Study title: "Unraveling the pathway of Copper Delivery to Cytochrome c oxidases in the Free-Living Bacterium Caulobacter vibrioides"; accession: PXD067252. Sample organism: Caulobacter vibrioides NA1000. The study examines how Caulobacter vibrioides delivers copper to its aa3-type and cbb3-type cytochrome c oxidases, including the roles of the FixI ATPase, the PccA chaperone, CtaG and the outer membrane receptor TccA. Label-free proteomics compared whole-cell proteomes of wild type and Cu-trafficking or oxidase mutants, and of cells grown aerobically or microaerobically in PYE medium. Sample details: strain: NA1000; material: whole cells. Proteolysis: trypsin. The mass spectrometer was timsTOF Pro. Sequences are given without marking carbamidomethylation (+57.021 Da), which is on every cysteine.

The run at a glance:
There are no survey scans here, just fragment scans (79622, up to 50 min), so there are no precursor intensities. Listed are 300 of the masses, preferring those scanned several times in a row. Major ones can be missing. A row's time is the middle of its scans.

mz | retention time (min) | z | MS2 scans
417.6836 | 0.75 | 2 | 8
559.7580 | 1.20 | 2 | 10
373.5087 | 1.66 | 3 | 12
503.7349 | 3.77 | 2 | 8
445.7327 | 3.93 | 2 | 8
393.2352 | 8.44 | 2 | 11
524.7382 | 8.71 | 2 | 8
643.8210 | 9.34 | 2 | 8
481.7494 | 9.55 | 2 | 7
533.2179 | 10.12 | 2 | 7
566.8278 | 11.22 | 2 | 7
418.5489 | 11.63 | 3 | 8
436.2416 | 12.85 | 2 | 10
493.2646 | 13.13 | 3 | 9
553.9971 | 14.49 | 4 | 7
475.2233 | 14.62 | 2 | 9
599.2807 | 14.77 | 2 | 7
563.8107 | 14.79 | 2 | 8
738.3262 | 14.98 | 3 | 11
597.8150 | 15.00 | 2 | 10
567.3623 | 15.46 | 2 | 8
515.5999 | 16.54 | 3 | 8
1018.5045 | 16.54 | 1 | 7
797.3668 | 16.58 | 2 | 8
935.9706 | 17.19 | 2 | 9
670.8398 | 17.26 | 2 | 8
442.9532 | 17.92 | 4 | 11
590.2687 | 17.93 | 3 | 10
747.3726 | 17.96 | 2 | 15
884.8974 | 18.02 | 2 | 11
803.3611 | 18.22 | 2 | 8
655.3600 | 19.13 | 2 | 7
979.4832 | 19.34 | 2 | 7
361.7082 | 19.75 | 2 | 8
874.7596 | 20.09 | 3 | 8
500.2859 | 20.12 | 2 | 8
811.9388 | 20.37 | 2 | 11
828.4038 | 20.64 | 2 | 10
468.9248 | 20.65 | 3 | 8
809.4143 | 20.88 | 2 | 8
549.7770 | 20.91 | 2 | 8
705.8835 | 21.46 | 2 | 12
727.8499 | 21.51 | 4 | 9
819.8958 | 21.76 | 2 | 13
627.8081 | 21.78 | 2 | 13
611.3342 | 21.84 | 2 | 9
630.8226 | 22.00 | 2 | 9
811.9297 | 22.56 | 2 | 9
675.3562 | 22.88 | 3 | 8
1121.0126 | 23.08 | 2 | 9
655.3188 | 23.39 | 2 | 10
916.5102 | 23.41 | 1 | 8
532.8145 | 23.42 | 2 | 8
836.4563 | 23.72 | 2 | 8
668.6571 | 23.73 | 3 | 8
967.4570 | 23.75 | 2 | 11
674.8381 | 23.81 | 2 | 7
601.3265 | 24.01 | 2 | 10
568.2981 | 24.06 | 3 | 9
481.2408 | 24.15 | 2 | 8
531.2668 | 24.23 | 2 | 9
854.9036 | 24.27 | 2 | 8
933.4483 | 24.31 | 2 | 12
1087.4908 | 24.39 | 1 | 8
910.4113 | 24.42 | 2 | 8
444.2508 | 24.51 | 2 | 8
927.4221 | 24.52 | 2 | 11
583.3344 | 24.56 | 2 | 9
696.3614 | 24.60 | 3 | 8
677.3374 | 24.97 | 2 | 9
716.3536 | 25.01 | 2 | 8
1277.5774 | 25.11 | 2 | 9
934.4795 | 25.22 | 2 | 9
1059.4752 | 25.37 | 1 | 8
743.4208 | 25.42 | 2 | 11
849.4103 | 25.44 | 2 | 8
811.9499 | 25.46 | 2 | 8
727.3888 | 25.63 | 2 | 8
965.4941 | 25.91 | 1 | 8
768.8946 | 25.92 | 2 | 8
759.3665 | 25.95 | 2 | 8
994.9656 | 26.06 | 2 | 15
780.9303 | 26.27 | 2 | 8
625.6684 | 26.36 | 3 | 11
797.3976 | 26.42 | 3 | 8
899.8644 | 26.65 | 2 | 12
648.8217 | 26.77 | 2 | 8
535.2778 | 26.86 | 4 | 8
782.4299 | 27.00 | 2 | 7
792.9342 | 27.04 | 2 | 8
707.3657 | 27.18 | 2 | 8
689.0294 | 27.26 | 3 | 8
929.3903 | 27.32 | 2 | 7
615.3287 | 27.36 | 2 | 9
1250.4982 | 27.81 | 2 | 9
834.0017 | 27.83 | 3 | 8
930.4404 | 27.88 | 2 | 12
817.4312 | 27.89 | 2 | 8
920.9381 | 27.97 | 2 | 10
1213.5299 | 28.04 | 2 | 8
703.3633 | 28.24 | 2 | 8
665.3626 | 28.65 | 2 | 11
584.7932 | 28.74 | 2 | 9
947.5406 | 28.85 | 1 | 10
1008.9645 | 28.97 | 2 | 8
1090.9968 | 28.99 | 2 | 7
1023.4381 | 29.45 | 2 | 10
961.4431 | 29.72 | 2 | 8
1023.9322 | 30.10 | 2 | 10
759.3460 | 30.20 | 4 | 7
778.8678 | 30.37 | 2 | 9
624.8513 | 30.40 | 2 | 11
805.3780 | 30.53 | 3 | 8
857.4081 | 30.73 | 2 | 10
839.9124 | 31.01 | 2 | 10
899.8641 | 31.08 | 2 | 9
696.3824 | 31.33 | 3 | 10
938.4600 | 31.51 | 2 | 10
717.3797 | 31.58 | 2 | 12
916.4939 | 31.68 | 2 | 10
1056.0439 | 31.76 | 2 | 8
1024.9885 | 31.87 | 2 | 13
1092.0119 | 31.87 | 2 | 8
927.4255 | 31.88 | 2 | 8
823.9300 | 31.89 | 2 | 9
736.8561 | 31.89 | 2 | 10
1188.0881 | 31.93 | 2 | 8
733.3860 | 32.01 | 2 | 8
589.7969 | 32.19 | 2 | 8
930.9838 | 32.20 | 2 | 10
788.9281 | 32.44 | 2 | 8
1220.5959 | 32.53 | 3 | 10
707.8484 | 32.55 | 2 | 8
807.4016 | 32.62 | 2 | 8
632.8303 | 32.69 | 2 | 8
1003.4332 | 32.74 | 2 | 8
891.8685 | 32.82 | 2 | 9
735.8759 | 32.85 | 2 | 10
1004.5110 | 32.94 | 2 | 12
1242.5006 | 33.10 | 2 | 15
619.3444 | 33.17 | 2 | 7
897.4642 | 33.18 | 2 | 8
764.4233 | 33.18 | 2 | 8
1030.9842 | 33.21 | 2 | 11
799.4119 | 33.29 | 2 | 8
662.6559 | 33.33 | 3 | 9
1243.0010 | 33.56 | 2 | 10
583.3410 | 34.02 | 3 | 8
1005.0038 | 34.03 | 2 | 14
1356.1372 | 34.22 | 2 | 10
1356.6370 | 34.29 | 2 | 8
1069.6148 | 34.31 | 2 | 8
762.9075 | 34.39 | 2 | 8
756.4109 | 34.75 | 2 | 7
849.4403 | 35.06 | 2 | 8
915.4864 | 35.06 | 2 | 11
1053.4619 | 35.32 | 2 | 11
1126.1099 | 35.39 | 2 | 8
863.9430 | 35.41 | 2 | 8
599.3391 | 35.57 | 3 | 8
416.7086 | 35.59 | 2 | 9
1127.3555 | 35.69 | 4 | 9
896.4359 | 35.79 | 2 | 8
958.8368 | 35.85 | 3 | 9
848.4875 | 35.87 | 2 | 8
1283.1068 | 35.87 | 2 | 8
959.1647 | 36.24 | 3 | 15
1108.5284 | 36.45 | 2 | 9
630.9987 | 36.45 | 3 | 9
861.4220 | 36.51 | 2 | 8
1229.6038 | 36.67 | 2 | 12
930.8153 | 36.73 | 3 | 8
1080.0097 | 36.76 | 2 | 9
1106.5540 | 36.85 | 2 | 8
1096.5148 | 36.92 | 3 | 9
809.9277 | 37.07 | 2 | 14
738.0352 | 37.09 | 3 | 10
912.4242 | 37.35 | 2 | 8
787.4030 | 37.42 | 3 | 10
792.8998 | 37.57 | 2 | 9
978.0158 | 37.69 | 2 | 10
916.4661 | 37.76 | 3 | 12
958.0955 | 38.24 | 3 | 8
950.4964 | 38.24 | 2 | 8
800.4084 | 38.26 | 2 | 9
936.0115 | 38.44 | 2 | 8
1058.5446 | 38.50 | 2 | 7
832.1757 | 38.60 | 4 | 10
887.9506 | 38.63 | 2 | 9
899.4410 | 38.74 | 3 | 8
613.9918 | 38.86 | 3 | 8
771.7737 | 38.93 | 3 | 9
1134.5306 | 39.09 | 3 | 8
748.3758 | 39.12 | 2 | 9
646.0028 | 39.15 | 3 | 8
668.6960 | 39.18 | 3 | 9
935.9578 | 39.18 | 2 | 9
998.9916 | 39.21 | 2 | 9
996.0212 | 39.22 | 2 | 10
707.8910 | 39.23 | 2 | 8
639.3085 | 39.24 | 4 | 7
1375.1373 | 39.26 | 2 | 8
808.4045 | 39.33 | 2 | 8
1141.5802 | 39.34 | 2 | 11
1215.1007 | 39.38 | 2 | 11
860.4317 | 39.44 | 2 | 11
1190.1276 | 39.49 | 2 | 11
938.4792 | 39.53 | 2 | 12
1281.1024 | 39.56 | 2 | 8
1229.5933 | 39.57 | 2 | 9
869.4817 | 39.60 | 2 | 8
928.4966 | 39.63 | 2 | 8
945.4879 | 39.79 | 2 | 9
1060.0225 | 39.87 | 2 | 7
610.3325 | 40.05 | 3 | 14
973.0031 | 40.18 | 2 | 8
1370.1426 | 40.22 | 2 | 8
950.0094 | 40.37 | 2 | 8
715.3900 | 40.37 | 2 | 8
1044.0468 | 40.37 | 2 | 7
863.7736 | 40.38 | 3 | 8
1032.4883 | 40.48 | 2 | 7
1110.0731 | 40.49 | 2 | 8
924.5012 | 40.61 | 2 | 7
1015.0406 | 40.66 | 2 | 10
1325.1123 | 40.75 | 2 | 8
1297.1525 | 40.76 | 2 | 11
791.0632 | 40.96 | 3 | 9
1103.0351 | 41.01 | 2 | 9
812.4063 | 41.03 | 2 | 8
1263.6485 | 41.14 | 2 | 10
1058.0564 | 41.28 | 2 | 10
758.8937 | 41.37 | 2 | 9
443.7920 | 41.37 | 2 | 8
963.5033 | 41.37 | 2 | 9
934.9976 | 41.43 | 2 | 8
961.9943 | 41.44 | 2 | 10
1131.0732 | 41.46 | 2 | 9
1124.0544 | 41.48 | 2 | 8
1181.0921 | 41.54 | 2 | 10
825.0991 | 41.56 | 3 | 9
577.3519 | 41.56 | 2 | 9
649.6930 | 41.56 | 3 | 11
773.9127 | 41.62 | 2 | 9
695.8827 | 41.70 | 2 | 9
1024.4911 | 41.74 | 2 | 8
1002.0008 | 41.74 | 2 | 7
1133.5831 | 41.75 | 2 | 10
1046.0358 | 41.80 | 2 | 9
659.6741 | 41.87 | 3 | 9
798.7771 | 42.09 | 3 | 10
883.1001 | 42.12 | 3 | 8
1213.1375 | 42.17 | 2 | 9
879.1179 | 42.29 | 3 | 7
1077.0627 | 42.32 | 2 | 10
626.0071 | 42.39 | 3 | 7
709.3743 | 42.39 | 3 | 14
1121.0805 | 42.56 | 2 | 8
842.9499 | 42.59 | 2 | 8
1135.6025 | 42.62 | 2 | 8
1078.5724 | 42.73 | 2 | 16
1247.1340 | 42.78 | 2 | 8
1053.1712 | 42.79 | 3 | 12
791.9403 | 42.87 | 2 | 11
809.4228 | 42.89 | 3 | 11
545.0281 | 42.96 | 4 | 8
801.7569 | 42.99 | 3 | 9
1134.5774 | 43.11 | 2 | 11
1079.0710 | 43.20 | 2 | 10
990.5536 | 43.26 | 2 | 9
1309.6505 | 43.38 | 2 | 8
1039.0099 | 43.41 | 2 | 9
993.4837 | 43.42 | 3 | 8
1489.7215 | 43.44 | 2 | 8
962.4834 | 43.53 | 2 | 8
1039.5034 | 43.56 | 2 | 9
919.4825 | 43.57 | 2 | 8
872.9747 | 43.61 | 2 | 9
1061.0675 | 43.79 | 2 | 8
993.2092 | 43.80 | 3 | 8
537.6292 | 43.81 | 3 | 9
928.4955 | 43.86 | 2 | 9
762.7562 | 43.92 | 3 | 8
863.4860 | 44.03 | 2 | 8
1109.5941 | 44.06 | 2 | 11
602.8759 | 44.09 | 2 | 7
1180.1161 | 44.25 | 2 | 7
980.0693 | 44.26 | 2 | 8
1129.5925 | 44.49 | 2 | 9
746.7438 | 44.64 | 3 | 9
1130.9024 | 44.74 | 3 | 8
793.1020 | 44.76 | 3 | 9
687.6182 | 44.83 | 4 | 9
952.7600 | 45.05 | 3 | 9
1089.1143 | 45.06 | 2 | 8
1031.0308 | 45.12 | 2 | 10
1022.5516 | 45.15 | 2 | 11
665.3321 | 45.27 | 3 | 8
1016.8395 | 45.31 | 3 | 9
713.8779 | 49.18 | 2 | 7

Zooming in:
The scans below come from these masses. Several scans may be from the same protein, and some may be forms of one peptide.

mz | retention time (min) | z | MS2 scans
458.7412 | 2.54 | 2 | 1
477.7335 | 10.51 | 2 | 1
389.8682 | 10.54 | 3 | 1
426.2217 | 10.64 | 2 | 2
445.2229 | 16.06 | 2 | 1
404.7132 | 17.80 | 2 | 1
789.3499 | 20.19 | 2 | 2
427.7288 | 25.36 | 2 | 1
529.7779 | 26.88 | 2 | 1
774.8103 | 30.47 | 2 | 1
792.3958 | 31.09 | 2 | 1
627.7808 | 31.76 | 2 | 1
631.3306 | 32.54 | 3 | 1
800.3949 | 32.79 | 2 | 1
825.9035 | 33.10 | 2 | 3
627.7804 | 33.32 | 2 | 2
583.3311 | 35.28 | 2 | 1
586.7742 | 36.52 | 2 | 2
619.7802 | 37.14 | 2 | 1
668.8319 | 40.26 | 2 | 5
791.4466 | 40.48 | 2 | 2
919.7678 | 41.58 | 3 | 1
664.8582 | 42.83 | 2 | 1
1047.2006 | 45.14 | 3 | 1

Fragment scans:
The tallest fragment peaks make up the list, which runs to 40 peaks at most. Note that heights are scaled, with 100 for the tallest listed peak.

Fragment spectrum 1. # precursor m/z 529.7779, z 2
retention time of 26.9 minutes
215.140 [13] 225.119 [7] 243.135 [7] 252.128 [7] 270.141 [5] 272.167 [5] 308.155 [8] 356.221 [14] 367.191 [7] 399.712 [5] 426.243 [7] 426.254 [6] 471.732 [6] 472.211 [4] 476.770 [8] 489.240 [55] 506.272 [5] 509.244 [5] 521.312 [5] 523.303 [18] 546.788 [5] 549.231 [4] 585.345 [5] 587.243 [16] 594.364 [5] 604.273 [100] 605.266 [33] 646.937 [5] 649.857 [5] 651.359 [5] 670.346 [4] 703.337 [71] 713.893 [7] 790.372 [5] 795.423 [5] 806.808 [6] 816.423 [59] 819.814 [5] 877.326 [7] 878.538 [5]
Peak identities: none
Top hit: no reliable match

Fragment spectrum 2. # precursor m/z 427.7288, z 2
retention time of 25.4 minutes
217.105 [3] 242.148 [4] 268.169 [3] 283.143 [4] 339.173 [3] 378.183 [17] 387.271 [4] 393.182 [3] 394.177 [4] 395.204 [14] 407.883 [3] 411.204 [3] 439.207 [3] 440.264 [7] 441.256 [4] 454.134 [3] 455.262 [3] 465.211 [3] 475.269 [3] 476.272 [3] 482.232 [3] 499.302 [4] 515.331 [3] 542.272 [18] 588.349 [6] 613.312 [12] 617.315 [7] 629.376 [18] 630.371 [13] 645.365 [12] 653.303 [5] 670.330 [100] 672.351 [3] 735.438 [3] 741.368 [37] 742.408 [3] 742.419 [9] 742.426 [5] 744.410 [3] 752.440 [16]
Peak identities: y3 at 395.204, y4 at 542.272, y5 at 613.312, y6 at 670.330, y7 at 741.368, b3 at 242.148, y6-NH3 at 653.303
Top hit: LAGAFYGR
Confidence in the match: confident, 99%

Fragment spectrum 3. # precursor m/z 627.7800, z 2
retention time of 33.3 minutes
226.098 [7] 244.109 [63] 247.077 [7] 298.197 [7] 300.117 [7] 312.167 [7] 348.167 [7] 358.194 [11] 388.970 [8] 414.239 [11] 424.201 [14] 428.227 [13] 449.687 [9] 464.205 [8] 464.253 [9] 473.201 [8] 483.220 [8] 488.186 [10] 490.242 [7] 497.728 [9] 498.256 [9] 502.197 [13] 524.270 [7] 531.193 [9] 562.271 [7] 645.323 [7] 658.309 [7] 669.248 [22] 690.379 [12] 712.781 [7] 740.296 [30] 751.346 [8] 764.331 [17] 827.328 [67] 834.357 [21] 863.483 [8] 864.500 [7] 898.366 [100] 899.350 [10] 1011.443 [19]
Peak identities: y6 at 740.296, y7 at 827.328, y8 at 898.366, y8²⁺ at 449.687, y9 at 1011.443, b2 at 244.109, b4 at 428.227, b2-H2O at 226.098, int(MD) at 247.077
Top hit: GWIASAMDM[+15.9949]EK
Confidence in the match: possible, 60%
Lower-ranked matches: GWIASAM[+15.9949]DMEK - unlikely, 35%

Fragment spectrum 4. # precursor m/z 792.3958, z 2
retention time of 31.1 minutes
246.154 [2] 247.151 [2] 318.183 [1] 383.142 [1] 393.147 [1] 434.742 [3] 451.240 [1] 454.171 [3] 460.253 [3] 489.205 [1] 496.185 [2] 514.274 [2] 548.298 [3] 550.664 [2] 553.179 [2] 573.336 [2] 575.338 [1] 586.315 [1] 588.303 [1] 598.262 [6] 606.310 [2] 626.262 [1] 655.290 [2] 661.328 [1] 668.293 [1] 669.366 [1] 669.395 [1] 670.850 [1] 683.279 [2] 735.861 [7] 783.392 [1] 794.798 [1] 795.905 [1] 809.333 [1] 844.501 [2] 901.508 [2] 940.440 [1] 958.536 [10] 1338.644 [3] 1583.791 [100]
Peak identities: y2 at 246.154, y4 at 460.253, y5 at 573.336, y8 at 844.501, y9 at 901.508, y10 at 958.536, y11²⁺ at 548.298, y14²⁺ at 735.861, b4 at 489.205, b5 at 626.262, b6 at 683.279, b13 at 1338.644, y13-H2O²⁺ at 661.328, b8-H2O at 809.333, a6 at 655.290, p-H2O²⁺ at 783.392, p at 1583.791
Top hit: IMEDHGGSLALVDAR
Confidence in the match: confident, 99%

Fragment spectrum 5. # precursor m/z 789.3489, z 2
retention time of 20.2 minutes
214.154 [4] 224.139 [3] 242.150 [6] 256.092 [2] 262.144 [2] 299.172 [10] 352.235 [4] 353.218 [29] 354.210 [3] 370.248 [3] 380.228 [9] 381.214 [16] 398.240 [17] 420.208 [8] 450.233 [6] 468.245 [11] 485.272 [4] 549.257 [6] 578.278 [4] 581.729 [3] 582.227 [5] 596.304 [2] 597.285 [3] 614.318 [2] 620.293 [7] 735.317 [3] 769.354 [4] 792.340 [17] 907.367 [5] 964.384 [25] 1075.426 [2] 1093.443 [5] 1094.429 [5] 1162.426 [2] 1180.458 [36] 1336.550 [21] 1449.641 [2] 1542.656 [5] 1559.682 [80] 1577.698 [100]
Peak identities: y2 at 262.144, y4 at 420.208, y5 at 549.257, y6 at 620.293, y7 at 735.317, y8 at 792.340, y9 at 907.367, y10 at 964.384, y11 at 1093.443, y12 at 1180.458, y14 at 1336.550, y15 at 1449.641, b2 at 242.150, b3 at 299.172, b4 at 398.240, b5 at 485.272, b6 at 614.318, y11-H2O at 1075.426, y12-H2O²⁺ at 581.729, y12-NH3²⁺ at 582.227, b2-H2O at 224.139, b4-H2O at 380.228, b4-NH3 at 381.214, b5-NH3 at 468.245, b6-H2O at 596.304, b6-NH3 at 597.285, a2 at 214.154, a4 at 370.248, p at 1577.698
Top hit: QLGVSEGDGDAESADK
Confidence in the match: confident, 99%

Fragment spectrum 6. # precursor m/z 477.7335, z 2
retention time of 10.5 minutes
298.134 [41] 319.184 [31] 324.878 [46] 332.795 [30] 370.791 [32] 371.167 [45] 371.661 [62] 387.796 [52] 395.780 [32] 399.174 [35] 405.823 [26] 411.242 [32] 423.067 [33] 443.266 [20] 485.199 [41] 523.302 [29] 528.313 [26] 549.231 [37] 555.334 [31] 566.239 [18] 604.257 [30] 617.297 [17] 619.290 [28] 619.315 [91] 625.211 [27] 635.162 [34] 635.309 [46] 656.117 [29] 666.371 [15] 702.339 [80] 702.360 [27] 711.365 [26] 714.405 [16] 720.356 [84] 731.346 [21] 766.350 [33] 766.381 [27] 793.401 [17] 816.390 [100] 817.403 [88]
Peak identities: y5 at 619.315, y6 at 720.356, y7 at 817.403, y6-H2O at 702.339
Top hit: HPTSVEER
Confidence in the match: probable, 90%

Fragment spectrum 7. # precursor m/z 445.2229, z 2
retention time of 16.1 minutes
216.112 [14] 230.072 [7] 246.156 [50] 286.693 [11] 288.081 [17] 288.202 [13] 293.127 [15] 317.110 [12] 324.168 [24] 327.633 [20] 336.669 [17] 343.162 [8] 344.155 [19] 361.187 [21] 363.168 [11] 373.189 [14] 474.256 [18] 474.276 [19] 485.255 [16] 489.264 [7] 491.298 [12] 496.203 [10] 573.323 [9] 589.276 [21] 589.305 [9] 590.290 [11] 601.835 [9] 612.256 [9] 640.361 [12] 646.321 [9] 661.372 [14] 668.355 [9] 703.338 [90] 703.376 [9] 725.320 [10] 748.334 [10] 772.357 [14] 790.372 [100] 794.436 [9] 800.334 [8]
Peak identities: y2 at 246.156, y3 at 361.187, y4 at 474.276, y5 at 589.305, y6 at 646.321, y7 at 703.338, y8 at 790.372, y3-NH3 at 344.155, y7-H2O²⁺ at 343.162, y8-H2O at 772.357, int(SGGD) at 317.110
Top hit: VSGGDLDAR
Confidence in the match: confident, 99%

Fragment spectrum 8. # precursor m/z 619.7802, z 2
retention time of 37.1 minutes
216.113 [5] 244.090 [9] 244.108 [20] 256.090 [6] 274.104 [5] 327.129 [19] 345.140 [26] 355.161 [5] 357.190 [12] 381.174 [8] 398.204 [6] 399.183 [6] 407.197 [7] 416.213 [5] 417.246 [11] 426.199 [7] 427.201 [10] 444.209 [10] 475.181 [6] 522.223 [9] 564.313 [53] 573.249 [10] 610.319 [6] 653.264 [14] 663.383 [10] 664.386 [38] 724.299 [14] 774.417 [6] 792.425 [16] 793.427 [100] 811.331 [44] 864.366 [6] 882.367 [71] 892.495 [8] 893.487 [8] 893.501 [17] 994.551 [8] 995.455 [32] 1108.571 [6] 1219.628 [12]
Peak identities: y3 at 407.197, y4 at 522.223, y5 at 653.264, y5²⁺ at 327.129, y6 at 724.299, y7 at 811.331, y8 at 882.367, y9 at 995.455, b2 at 244.108, b3 at 357.190, y8-H2O at 864.366, a2 at 216.113
Top hit: GWIASAMDMEK
Confidence in the match: confident, 99%
Probable second peptide in the scan: AGDTVEVFLER, charge 2, m/z 618.32; its peaks: b3 at 244.090, b4 at 345.140, y3 at 417.246, b5 at 444.209, y4 at 564.313, b6 at 573.249, y5 at 663.383, y6 at 792.425

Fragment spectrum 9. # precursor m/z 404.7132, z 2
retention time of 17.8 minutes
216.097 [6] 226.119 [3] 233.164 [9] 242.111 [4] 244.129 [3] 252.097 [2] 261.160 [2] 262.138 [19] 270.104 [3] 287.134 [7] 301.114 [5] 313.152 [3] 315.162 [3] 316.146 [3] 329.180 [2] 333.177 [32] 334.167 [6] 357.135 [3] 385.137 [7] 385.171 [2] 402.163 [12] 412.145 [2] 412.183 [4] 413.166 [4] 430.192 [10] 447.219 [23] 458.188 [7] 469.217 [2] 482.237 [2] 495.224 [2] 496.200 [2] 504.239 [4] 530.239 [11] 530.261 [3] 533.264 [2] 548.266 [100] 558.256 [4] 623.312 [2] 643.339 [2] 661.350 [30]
Peak identities: y2 at 261.160, y4 at 447.219, b5 at 548.266, y2-NH3 at 244.129, y4-NH3 at 430.192, b5-H2O at 530.261, int(EGN) at 301.114
Top hit: ITFEGNK
Confidence in the match: possible, 45%
Lower-ranked matches: IFTEGNK - unlikely, 5%; something unlisted - possible, 50%

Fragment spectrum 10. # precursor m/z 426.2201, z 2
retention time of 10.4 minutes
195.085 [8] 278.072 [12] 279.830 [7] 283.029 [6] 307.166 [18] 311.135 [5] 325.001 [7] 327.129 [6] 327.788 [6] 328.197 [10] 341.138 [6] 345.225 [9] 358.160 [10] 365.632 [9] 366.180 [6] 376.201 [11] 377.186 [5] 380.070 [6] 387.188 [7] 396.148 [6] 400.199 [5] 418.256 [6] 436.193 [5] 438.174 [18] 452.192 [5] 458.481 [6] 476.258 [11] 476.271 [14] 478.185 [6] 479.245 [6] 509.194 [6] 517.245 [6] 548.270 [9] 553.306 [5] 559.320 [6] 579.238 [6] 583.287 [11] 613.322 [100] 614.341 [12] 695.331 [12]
Peak identities: y3 at 345.225, y4 at 476.271, y5 at 613.322, y5²⁺ at 307.166, y3-NH3 at 328.197, b3-H2O at 358.160
Top hit: THHMAVR
Confidence in the match: probable, 95%

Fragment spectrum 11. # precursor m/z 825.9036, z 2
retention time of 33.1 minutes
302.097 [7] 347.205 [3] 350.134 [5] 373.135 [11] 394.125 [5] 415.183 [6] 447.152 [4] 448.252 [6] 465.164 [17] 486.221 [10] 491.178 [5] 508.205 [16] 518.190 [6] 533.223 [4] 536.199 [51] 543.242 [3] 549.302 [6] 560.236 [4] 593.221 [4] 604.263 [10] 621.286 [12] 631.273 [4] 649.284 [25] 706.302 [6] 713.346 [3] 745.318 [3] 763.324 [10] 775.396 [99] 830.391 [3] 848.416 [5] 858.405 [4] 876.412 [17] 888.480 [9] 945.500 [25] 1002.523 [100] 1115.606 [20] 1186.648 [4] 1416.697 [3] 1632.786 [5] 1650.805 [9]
Peak identities: y3 at 347.205, y4 at 448.252, y5 at 549.302, y7 at 775.396, y8 at 888.480, y9 at 945.500, y10 at 1002.523, y11 at 1115.606, y12 at 1186.648, y14 at 1416.697, b3 at 350.134, b4 at 465.164, b5 at 536.199, b6 at 649.284, b7 at 706.302, b8 at 763.324, b9 at 876.412, b4-H2O at 447.152, b5-H2O at 518.190, b6-H2O at 631.273, b8-H2O at 745.318, b9-H2O at 858.405, a5 at 508.205, a6 at 621.286, a9 at 848.416, p at 1650.805, int(DDA) at 302.097, int(YDD) at 394.125, int(DDAI) at 415.183
Top hit: AYDDAIGGLPETTATR
Confidence in the match: confident, 99%

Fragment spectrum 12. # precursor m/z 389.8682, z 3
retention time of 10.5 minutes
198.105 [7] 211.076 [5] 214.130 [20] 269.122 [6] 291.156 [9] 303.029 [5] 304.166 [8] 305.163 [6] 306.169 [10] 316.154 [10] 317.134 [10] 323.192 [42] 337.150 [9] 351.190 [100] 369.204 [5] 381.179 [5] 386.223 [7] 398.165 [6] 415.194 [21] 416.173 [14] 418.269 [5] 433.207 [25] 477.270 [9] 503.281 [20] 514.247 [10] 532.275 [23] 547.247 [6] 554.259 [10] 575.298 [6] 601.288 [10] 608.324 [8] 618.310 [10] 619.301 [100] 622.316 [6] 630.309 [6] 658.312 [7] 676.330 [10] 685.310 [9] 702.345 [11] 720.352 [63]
Peak identities: y2 at 304.166, y3 at 433.207, y4 at 532.275, y5 at 619.301, y6 at 720.352, b2 at 214.130, b3 at 351.190, y3-H2O at 415.194, y3-NH3 at 416.173, y5-H2O at 601.288, y6-H2O at 702.345, b6-H2O at 618.310, a3 at 323.192, int(SVE) at 316.154
Top hit: GRHPTSVEER
Confidence in the match: confident, 99%

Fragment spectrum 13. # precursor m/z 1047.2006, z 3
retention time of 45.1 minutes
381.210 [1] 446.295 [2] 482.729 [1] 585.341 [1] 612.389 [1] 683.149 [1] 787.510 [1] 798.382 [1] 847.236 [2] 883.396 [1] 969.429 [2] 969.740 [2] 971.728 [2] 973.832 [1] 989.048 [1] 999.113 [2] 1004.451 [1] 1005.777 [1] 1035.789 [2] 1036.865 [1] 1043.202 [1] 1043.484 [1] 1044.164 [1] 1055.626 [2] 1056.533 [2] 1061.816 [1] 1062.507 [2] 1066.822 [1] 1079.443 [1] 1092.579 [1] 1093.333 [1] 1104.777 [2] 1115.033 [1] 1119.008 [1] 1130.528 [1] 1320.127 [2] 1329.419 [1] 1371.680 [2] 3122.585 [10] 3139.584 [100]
Peak identities: y10 at 1055.626, y11²⁺ at 585.341, y27²⁺ at 1371.680, b4-NH3 at 381.210, p at 3139.584
Top hit: QLGVSEGDGDAESADKQLGLNPATGLAVWLK
Confidence in the match: possible, 60%
Lower-ranked matches: something unlisted - possible, 40%

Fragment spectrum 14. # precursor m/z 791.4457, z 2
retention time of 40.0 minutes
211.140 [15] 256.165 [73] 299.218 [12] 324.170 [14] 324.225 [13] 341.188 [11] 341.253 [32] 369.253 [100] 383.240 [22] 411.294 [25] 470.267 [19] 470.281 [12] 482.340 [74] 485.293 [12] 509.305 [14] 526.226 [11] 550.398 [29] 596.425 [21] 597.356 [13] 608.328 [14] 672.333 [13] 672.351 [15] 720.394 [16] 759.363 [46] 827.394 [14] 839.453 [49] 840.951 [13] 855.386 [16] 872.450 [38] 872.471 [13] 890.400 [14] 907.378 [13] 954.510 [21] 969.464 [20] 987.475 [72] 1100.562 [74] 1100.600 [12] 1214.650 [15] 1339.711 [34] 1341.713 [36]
Peak identities: y3 at 383.240, y4 at 470.267, y6 at 672.333, y7 at 759.363, y8 at 872.450, y9 at 987.475, y10 at 1100.562, b3 at 256.165, b4 at 369.253, b5 at 482.340, y9-H2O at 969.464, a4 at 341.253, int(AILL) at 411.294
Top hit: LAAILLDLSSDSHVK
Confidence in the match: confident, 99%

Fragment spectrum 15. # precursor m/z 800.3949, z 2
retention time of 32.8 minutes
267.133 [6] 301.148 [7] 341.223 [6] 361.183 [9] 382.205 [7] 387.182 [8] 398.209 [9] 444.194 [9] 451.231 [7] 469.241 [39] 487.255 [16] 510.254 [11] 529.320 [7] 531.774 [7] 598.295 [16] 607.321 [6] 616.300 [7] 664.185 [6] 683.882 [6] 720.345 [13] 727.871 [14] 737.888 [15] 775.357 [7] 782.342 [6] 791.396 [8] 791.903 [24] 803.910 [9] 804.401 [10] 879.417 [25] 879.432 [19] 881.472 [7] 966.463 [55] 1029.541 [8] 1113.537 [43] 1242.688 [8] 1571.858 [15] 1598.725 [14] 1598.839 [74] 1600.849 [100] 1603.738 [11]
Peak identities: y8 at 879.432, y9 at 966.463, y10 at 1113.537, b4 at 301.148, b6 at 487.255, y11-NH3²⁺ at 598.295, y14-H2O²⁺ at 720.345, b6-H2O at 469.241, b7-H2O at 616.300, p-H2O²⁺ at 791.396
Top hit: AAASSVFSPSTGTFNR
Confidence in the match: probable, 90%

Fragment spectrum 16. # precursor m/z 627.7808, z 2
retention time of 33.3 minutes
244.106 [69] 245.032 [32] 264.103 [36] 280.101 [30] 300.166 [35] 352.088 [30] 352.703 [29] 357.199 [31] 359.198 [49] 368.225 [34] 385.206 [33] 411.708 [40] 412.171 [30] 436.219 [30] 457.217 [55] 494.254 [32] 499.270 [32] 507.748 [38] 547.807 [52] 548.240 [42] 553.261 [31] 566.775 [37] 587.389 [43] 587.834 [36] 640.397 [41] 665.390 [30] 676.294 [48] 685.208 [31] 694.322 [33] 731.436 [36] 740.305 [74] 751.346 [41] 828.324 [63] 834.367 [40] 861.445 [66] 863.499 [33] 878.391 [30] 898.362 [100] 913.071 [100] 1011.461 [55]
Peak identities: y6 at 740.305, y8 at 898.362, y9 at 1011.461, b2 at 244.106, b3 at 357.199
Top hit: GWIASAM[+15.9949]DMEK
Confidence in the match: possible, 45%
Lower-ranked matches: GWIASAMDM[+15.9949]EK - possible, 45%

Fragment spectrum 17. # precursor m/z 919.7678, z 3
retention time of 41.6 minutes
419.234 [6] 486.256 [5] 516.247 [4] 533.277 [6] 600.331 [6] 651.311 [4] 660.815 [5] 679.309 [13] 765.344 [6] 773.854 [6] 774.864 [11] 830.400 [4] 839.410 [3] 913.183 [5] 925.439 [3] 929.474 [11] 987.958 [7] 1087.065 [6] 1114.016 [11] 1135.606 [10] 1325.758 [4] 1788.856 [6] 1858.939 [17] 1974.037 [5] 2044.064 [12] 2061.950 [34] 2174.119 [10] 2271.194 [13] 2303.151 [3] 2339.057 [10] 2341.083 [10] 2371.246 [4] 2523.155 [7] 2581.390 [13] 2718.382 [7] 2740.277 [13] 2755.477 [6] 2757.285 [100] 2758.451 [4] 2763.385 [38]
Peak identities: y6 at 600.331, y14²⁺ at 660.815, y16²⁺ at 773.854, y17²⁺ at 830.400, y18 at 1788.856, y19²⁺ at 987.958, y20 at 2061.950, y22 at 2339.057, y24 at 2523.155, b4 at 419.234, b5 at 533.277, y5-NH3 at 486.256, b5-NH3 at 516.247, b6-NH3 at 679.309, b7-H2O at 765.344, p at 2757.285
Top hit: FSLANYSWELPEGGAPHGEDPLDGAK
Confidence in the match: probable, 90%

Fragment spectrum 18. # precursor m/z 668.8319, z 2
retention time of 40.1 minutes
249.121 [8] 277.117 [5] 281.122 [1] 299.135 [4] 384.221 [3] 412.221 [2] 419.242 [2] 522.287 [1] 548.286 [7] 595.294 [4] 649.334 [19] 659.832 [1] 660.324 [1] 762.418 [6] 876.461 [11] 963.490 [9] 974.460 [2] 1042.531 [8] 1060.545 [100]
Peak identities: y3 at 419.242, y4 at 548.286, y5 at 649.334, y6 at 762.418, y7 at 876.461, y8 at 963.490, y9 at 1060.545, y10²⁺ at 595.294, b2 at 277.117, y9-H2O at 1042.531, a2 at 249.121, p-H2O²⁺ at 659.832, p-NH3²⁺ at 660.324, int(PSN-H2O) at 281.122, int(PSN) at 299.135, int(PSNL) at 412.221
Top hit: FEPSNLTEMLR
Confidence in the match: confident, 99%

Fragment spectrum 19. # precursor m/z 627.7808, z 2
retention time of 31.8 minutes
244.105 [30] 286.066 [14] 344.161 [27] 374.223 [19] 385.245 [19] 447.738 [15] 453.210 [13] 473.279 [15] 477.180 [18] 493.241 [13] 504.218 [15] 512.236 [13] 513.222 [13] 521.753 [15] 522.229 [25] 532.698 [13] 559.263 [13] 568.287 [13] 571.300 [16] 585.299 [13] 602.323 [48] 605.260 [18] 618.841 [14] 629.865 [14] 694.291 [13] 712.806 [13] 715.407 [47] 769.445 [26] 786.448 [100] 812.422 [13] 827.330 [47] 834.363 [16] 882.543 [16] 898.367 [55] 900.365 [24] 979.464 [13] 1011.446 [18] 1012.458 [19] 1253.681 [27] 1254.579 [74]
Compared with scan 8, this peptide measures about 16.00 Da heavier. Recurring here: that scan's b2 and y4. Shifted by that mass: that scan's y7 to 827.330, y8 to 898.367, y9 to 1011.446.
Peak identities: y4 at 522.229, y7 at 827.330, y8 at 898.367, y9 at 1011.446, b2 at 244.105, y4-H2O at 504.218, y5-CH4SO at 605.260, y8-CH4SO at 834.363, b6-H2O at 568.287, y9 iso1 at 1012.458
Top hit: GWIASAM[+15.9949]DMEK
Confidence in the match: likely, 80%
Lower-ranked matches: GWIASAMDM[+15.9949]EK - unlikely, 10%

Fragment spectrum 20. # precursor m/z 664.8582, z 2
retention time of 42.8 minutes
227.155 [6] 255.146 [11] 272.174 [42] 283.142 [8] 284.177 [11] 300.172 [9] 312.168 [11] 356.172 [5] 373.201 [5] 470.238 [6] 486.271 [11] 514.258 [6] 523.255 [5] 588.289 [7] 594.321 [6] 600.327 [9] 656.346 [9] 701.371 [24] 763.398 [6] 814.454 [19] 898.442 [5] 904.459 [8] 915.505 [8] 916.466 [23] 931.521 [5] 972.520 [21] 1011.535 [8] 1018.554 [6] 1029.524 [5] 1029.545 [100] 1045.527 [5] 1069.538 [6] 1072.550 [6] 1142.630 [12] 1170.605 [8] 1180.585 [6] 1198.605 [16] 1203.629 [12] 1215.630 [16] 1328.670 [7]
Peak identities: none
Top hit: none found

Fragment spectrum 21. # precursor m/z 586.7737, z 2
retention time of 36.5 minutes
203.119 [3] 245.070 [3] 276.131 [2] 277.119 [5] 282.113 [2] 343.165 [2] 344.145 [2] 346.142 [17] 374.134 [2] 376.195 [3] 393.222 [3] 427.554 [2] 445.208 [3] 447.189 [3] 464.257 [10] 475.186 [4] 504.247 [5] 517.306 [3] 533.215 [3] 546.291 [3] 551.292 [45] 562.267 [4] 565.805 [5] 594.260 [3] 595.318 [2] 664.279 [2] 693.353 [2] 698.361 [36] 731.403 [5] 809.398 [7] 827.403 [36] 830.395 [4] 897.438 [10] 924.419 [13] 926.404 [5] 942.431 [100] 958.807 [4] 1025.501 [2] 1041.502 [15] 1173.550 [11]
Peak identities: y3 at 393.222, y4 at 464.257, y5 at 551.292, y6 at 698.361, y7 at 827.403, y8 at 942.431, y9 at 1041.502, b3 at 346.142, b4 at 475.186, y3-NH3 at 376.195, y7-H2O at 809.398, y8-H2O at 924.419, a2 at 203.119, a4 at 447.189, int(EF) at 277.119, int(VDE) at 344.145
Top hit: MVDEFSAFAR
Confidence in the match: confident, 99%

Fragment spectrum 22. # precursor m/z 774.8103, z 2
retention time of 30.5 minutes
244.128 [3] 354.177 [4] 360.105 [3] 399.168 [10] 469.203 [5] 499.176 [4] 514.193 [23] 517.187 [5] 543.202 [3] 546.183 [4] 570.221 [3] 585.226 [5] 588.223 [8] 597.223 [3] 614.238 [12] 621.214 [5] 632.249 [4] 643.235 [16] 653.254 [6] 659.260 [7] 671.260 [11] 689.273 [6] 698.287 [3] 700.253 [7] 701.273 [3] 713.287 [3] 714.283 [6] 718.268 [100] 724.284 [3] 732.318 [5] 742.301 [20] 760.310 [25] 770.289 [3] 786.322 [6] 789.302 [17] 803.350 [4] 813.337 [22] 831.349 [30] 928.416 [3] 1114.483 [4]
Peak identities: y5 at 621.214, y6 at 718.268, y7 at 789.302, b3 at 244.128, b7 at 632.249, b8 at 689.273, b9 at 760.310, b10 at 831.349, b12 at 1114.483, y6-H2O at 700.253, b7-H2O at 614.238, b8-H2O at 671.260, b9-H2O at 742.301, b10-H2O at 813.337, a9 at 732.318, a10 at 803.350, int(DDE) at 360.105, int(PWD) at 399.168, int(PWDD) at 514.193, int(WDDE) at 546.183, int(PWDDE) at 643.235
Top hit: ATAASDDGAAPWDDEG
Confidence in the match: probable, 90%

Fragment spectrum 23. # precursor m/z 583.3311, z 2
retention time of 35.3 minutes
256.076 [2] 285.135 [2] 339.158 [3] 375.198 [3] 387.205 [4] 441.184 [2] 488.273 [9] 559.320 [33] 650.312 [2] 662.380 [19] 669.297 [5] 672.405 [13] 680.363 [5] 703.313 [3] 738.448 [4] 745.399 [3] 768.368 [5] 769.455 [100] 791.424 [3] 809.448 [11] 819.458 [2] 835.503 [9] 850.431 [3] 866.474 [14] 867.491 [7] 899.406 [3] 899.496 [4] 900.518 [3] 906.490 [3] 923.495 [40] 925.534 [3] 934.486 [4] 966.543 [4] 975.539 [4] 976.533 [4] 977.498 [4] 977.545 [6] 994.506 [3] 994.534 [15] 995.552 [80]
Peak identities: y3 at 375.198, y5 at 559.320, y6 at 672.405, y7 at 769.455, y9 at 995.552, y9-H2O at 977.545
Top hit: AVPEPIALAER
Confidence in the match: confident, 99%
Probable second peptide in the scan: GLAGGFTSSIVR, charge 2, m/z 582.82; its peaks: y6 at 662.380, y7 at 809.448, y8 at 866.474, y9 at 923.495, y10 at 994.534

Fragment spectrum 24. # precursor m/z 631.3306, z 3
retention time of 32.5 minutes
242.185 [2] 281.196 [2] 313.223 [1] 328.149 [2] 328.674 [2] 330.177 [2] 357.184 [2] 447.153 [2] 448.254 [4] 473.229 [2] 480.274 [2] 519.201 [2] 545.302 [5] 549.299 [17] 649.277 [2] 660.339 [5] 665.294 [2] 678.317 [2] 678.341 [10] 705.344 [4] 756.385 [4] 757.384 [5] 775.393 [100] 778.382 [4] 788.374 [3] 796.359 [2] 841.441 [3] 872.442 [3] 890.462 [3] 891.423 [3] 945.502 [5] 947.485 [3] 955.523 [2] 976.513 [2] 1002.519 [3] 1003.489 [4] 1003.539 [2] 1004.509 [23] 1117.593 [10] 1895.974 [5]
Compared with scan 11, this peptide measures about 241.18 Da heavier. The peaks in common include that scan's y4, y5, y7, y9 and y10. Moved by the same mass: that scan's b6 to 890.462 (b8 here), b7 to 947.485 (b9 here), b8 to 1004.509 (b10 here), b9 to 1117.593 (b11 here).
Peak identities: y4 at 448.254, y5 at 549.299, y6 at 678.341, y7 at 775.393, y9 at 945.502, y10 at 1002.519, b2 at 242.185, b3 at 313.223, b8 at 890.462, b9 at 947.485, b10 at 1004.509, b11 at 1117.593, y3-NH3 at 330.177, y6-H2O at 660.339, y7-H2O at 757.384, b8-H2O at 872.442, a10 at 976.513, int(PET) at 328.149
Top hit: LKAYDDAIGGLPETTATR
Confidence in the match: confident, 99%

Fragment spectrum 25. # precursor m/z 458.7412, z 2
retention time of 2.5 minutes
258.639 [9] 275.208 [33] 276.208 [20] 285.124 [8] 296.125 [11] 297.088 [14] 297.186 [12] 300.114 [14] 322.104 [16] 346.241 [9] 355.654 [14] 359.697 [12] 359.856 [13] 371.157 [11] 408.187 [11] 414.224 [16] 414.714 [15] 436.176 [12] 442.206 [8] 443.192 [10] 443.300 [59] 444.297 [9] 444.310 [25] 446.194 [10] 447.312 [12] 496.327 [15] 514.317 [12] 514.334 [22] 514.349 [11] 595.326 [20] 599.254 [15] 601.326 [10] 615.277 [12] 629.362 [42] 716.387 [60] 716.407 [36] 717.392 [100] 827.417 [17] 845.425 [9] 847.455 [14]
Peak identities: y2 at 275.208, y3 at 346.241, y4 at 443.300, y5 at 514.334, y6 at 629.362, y7 at 716.387, y8 at 845.425, y8-H2O at 827.417, y8-H2O²⁺ at 414.224, y8-NH3²⁺ at 414.714, int(SDAP) at 371.157
Top hit: AESDAPAKK
Confidence in the match: confident, 99%

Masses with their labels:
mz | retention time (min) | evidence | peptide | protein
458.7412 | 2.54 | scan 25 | AESDAPAKK | topA
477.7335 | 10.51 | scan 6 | HPTSVEER | Ferritin-like domain protein (A0A0H3CAC8)
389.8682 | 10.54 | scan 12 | GRHPTSVEER | Ferritin-like domain protein (A0A0H3CAC8)
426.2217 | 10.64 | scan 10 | THHMAVR | GDP-mannose pyrophosphatase (A0A0H3CBD9)
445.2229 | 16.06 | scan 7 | VSGGDLDAR | ntrY
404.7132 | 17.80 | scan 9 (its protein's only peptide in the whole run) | ITFEGNK (only a guess) | POTRA domain-containing protein (A0A258D737), if the peptide is right (rests on one peptide)
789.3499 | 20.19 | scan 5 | QLGVSEGDGDAESADK | topA
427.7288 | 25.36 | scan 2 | LAGAFYGR | Ubiquinol-cytochrome C reductase chaperone (A0A0H3C9C4)
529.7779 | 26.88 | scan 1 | no label | -
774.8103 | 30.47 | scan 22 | ATAASDDGAAPWDDEG | topA
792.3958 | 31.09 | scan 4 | IMEDHGGSLALVDAR | ntrY
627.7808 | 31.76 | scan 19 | GWIASAM[+15.9949]DMEK (site uncertain) | topA
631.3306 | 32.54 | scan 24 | LKAYDDAIGGLPETTATR | Ubiquinol-cytochrome C reductase chaperone (A0A0H3C9C4)
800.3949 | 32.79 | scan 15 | AAASSVFSPSTGTFNR | Exonuclease-endonuclease-phosphatase (EEP1) protein (A0A0H3C6L5)
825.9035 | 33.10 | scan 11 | AYDDAIGGLPETTATR | Ubiquinol-cytochrome C reductase chaperone (A0A0H3C9C4)
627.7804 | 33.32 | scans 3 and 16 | GWIASAMDM[+15.9949]EK (site uncertain) | topA
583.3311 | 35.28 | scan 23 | AVPEPIALAER | Ferritin-like domain protein (A0A0H3CAC8)
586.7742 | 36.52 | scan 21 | MVDEFSAFAR | ntrY
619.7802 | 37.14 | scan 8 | GWIASAMDMEK | topA
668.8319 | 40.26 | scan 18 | FEPSNLTEMLR | ntrY
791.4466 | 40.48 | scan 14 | LAAILLDLSSDSHVK | Ferritin-like domain protein (A0A0H3CAC8)
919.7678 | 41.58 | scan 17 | FSLANYSWELPEGGAPHGEDPLDGAK | GDP-mannose pyrophosphatase (A0A0H3CBD9)
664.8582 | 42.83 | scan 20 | no label | -
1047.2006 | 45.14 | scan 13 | QLGVSEGDGDAESADKQLGLNPATGLAVWLK (uncertain) | topA, if the peptide is right

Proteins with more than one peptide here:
- Scans 2, 11 and 24: 3 peptides of Ubiquinol-cytochrome C reductase chaperone (CCNA_01429, A0A0H3C9C4). These scans cover residues 103-128 of its 176 residues.
- Scans 3, 5, 8, 16, 19, 22 and 25: 4 peptides of DNA topoisomerase 1 (topA, A0A0H3CA12). These scans cover residues 631-646, 689-699, 852-860 and 884-899 of its 899 residues. Scan 13 may belong here too.
- Scans 4, 7, 18 and 21: 4 peptides of histidine kinase (ntrY, A0A0H3C8W0). These scans cover residues 345-353, 564-573, 579-589 and 704-718 of its 747 residues.
- Scans 6, 12, 14 and 23: 4 peptides of Ferritin-like domain protein (CCNA_01806, A0A0H3CAC8). These scans cover residues 36-50, 157-167 and 286-295 of its 485 residues.
- Scans 10 and 17: 2 peptides of GDP-mannose pyrophosphatase (CCNA_02735, A0A0H3CBD9). These scans cover residues 111-136 and 219-225 of its 238 residues.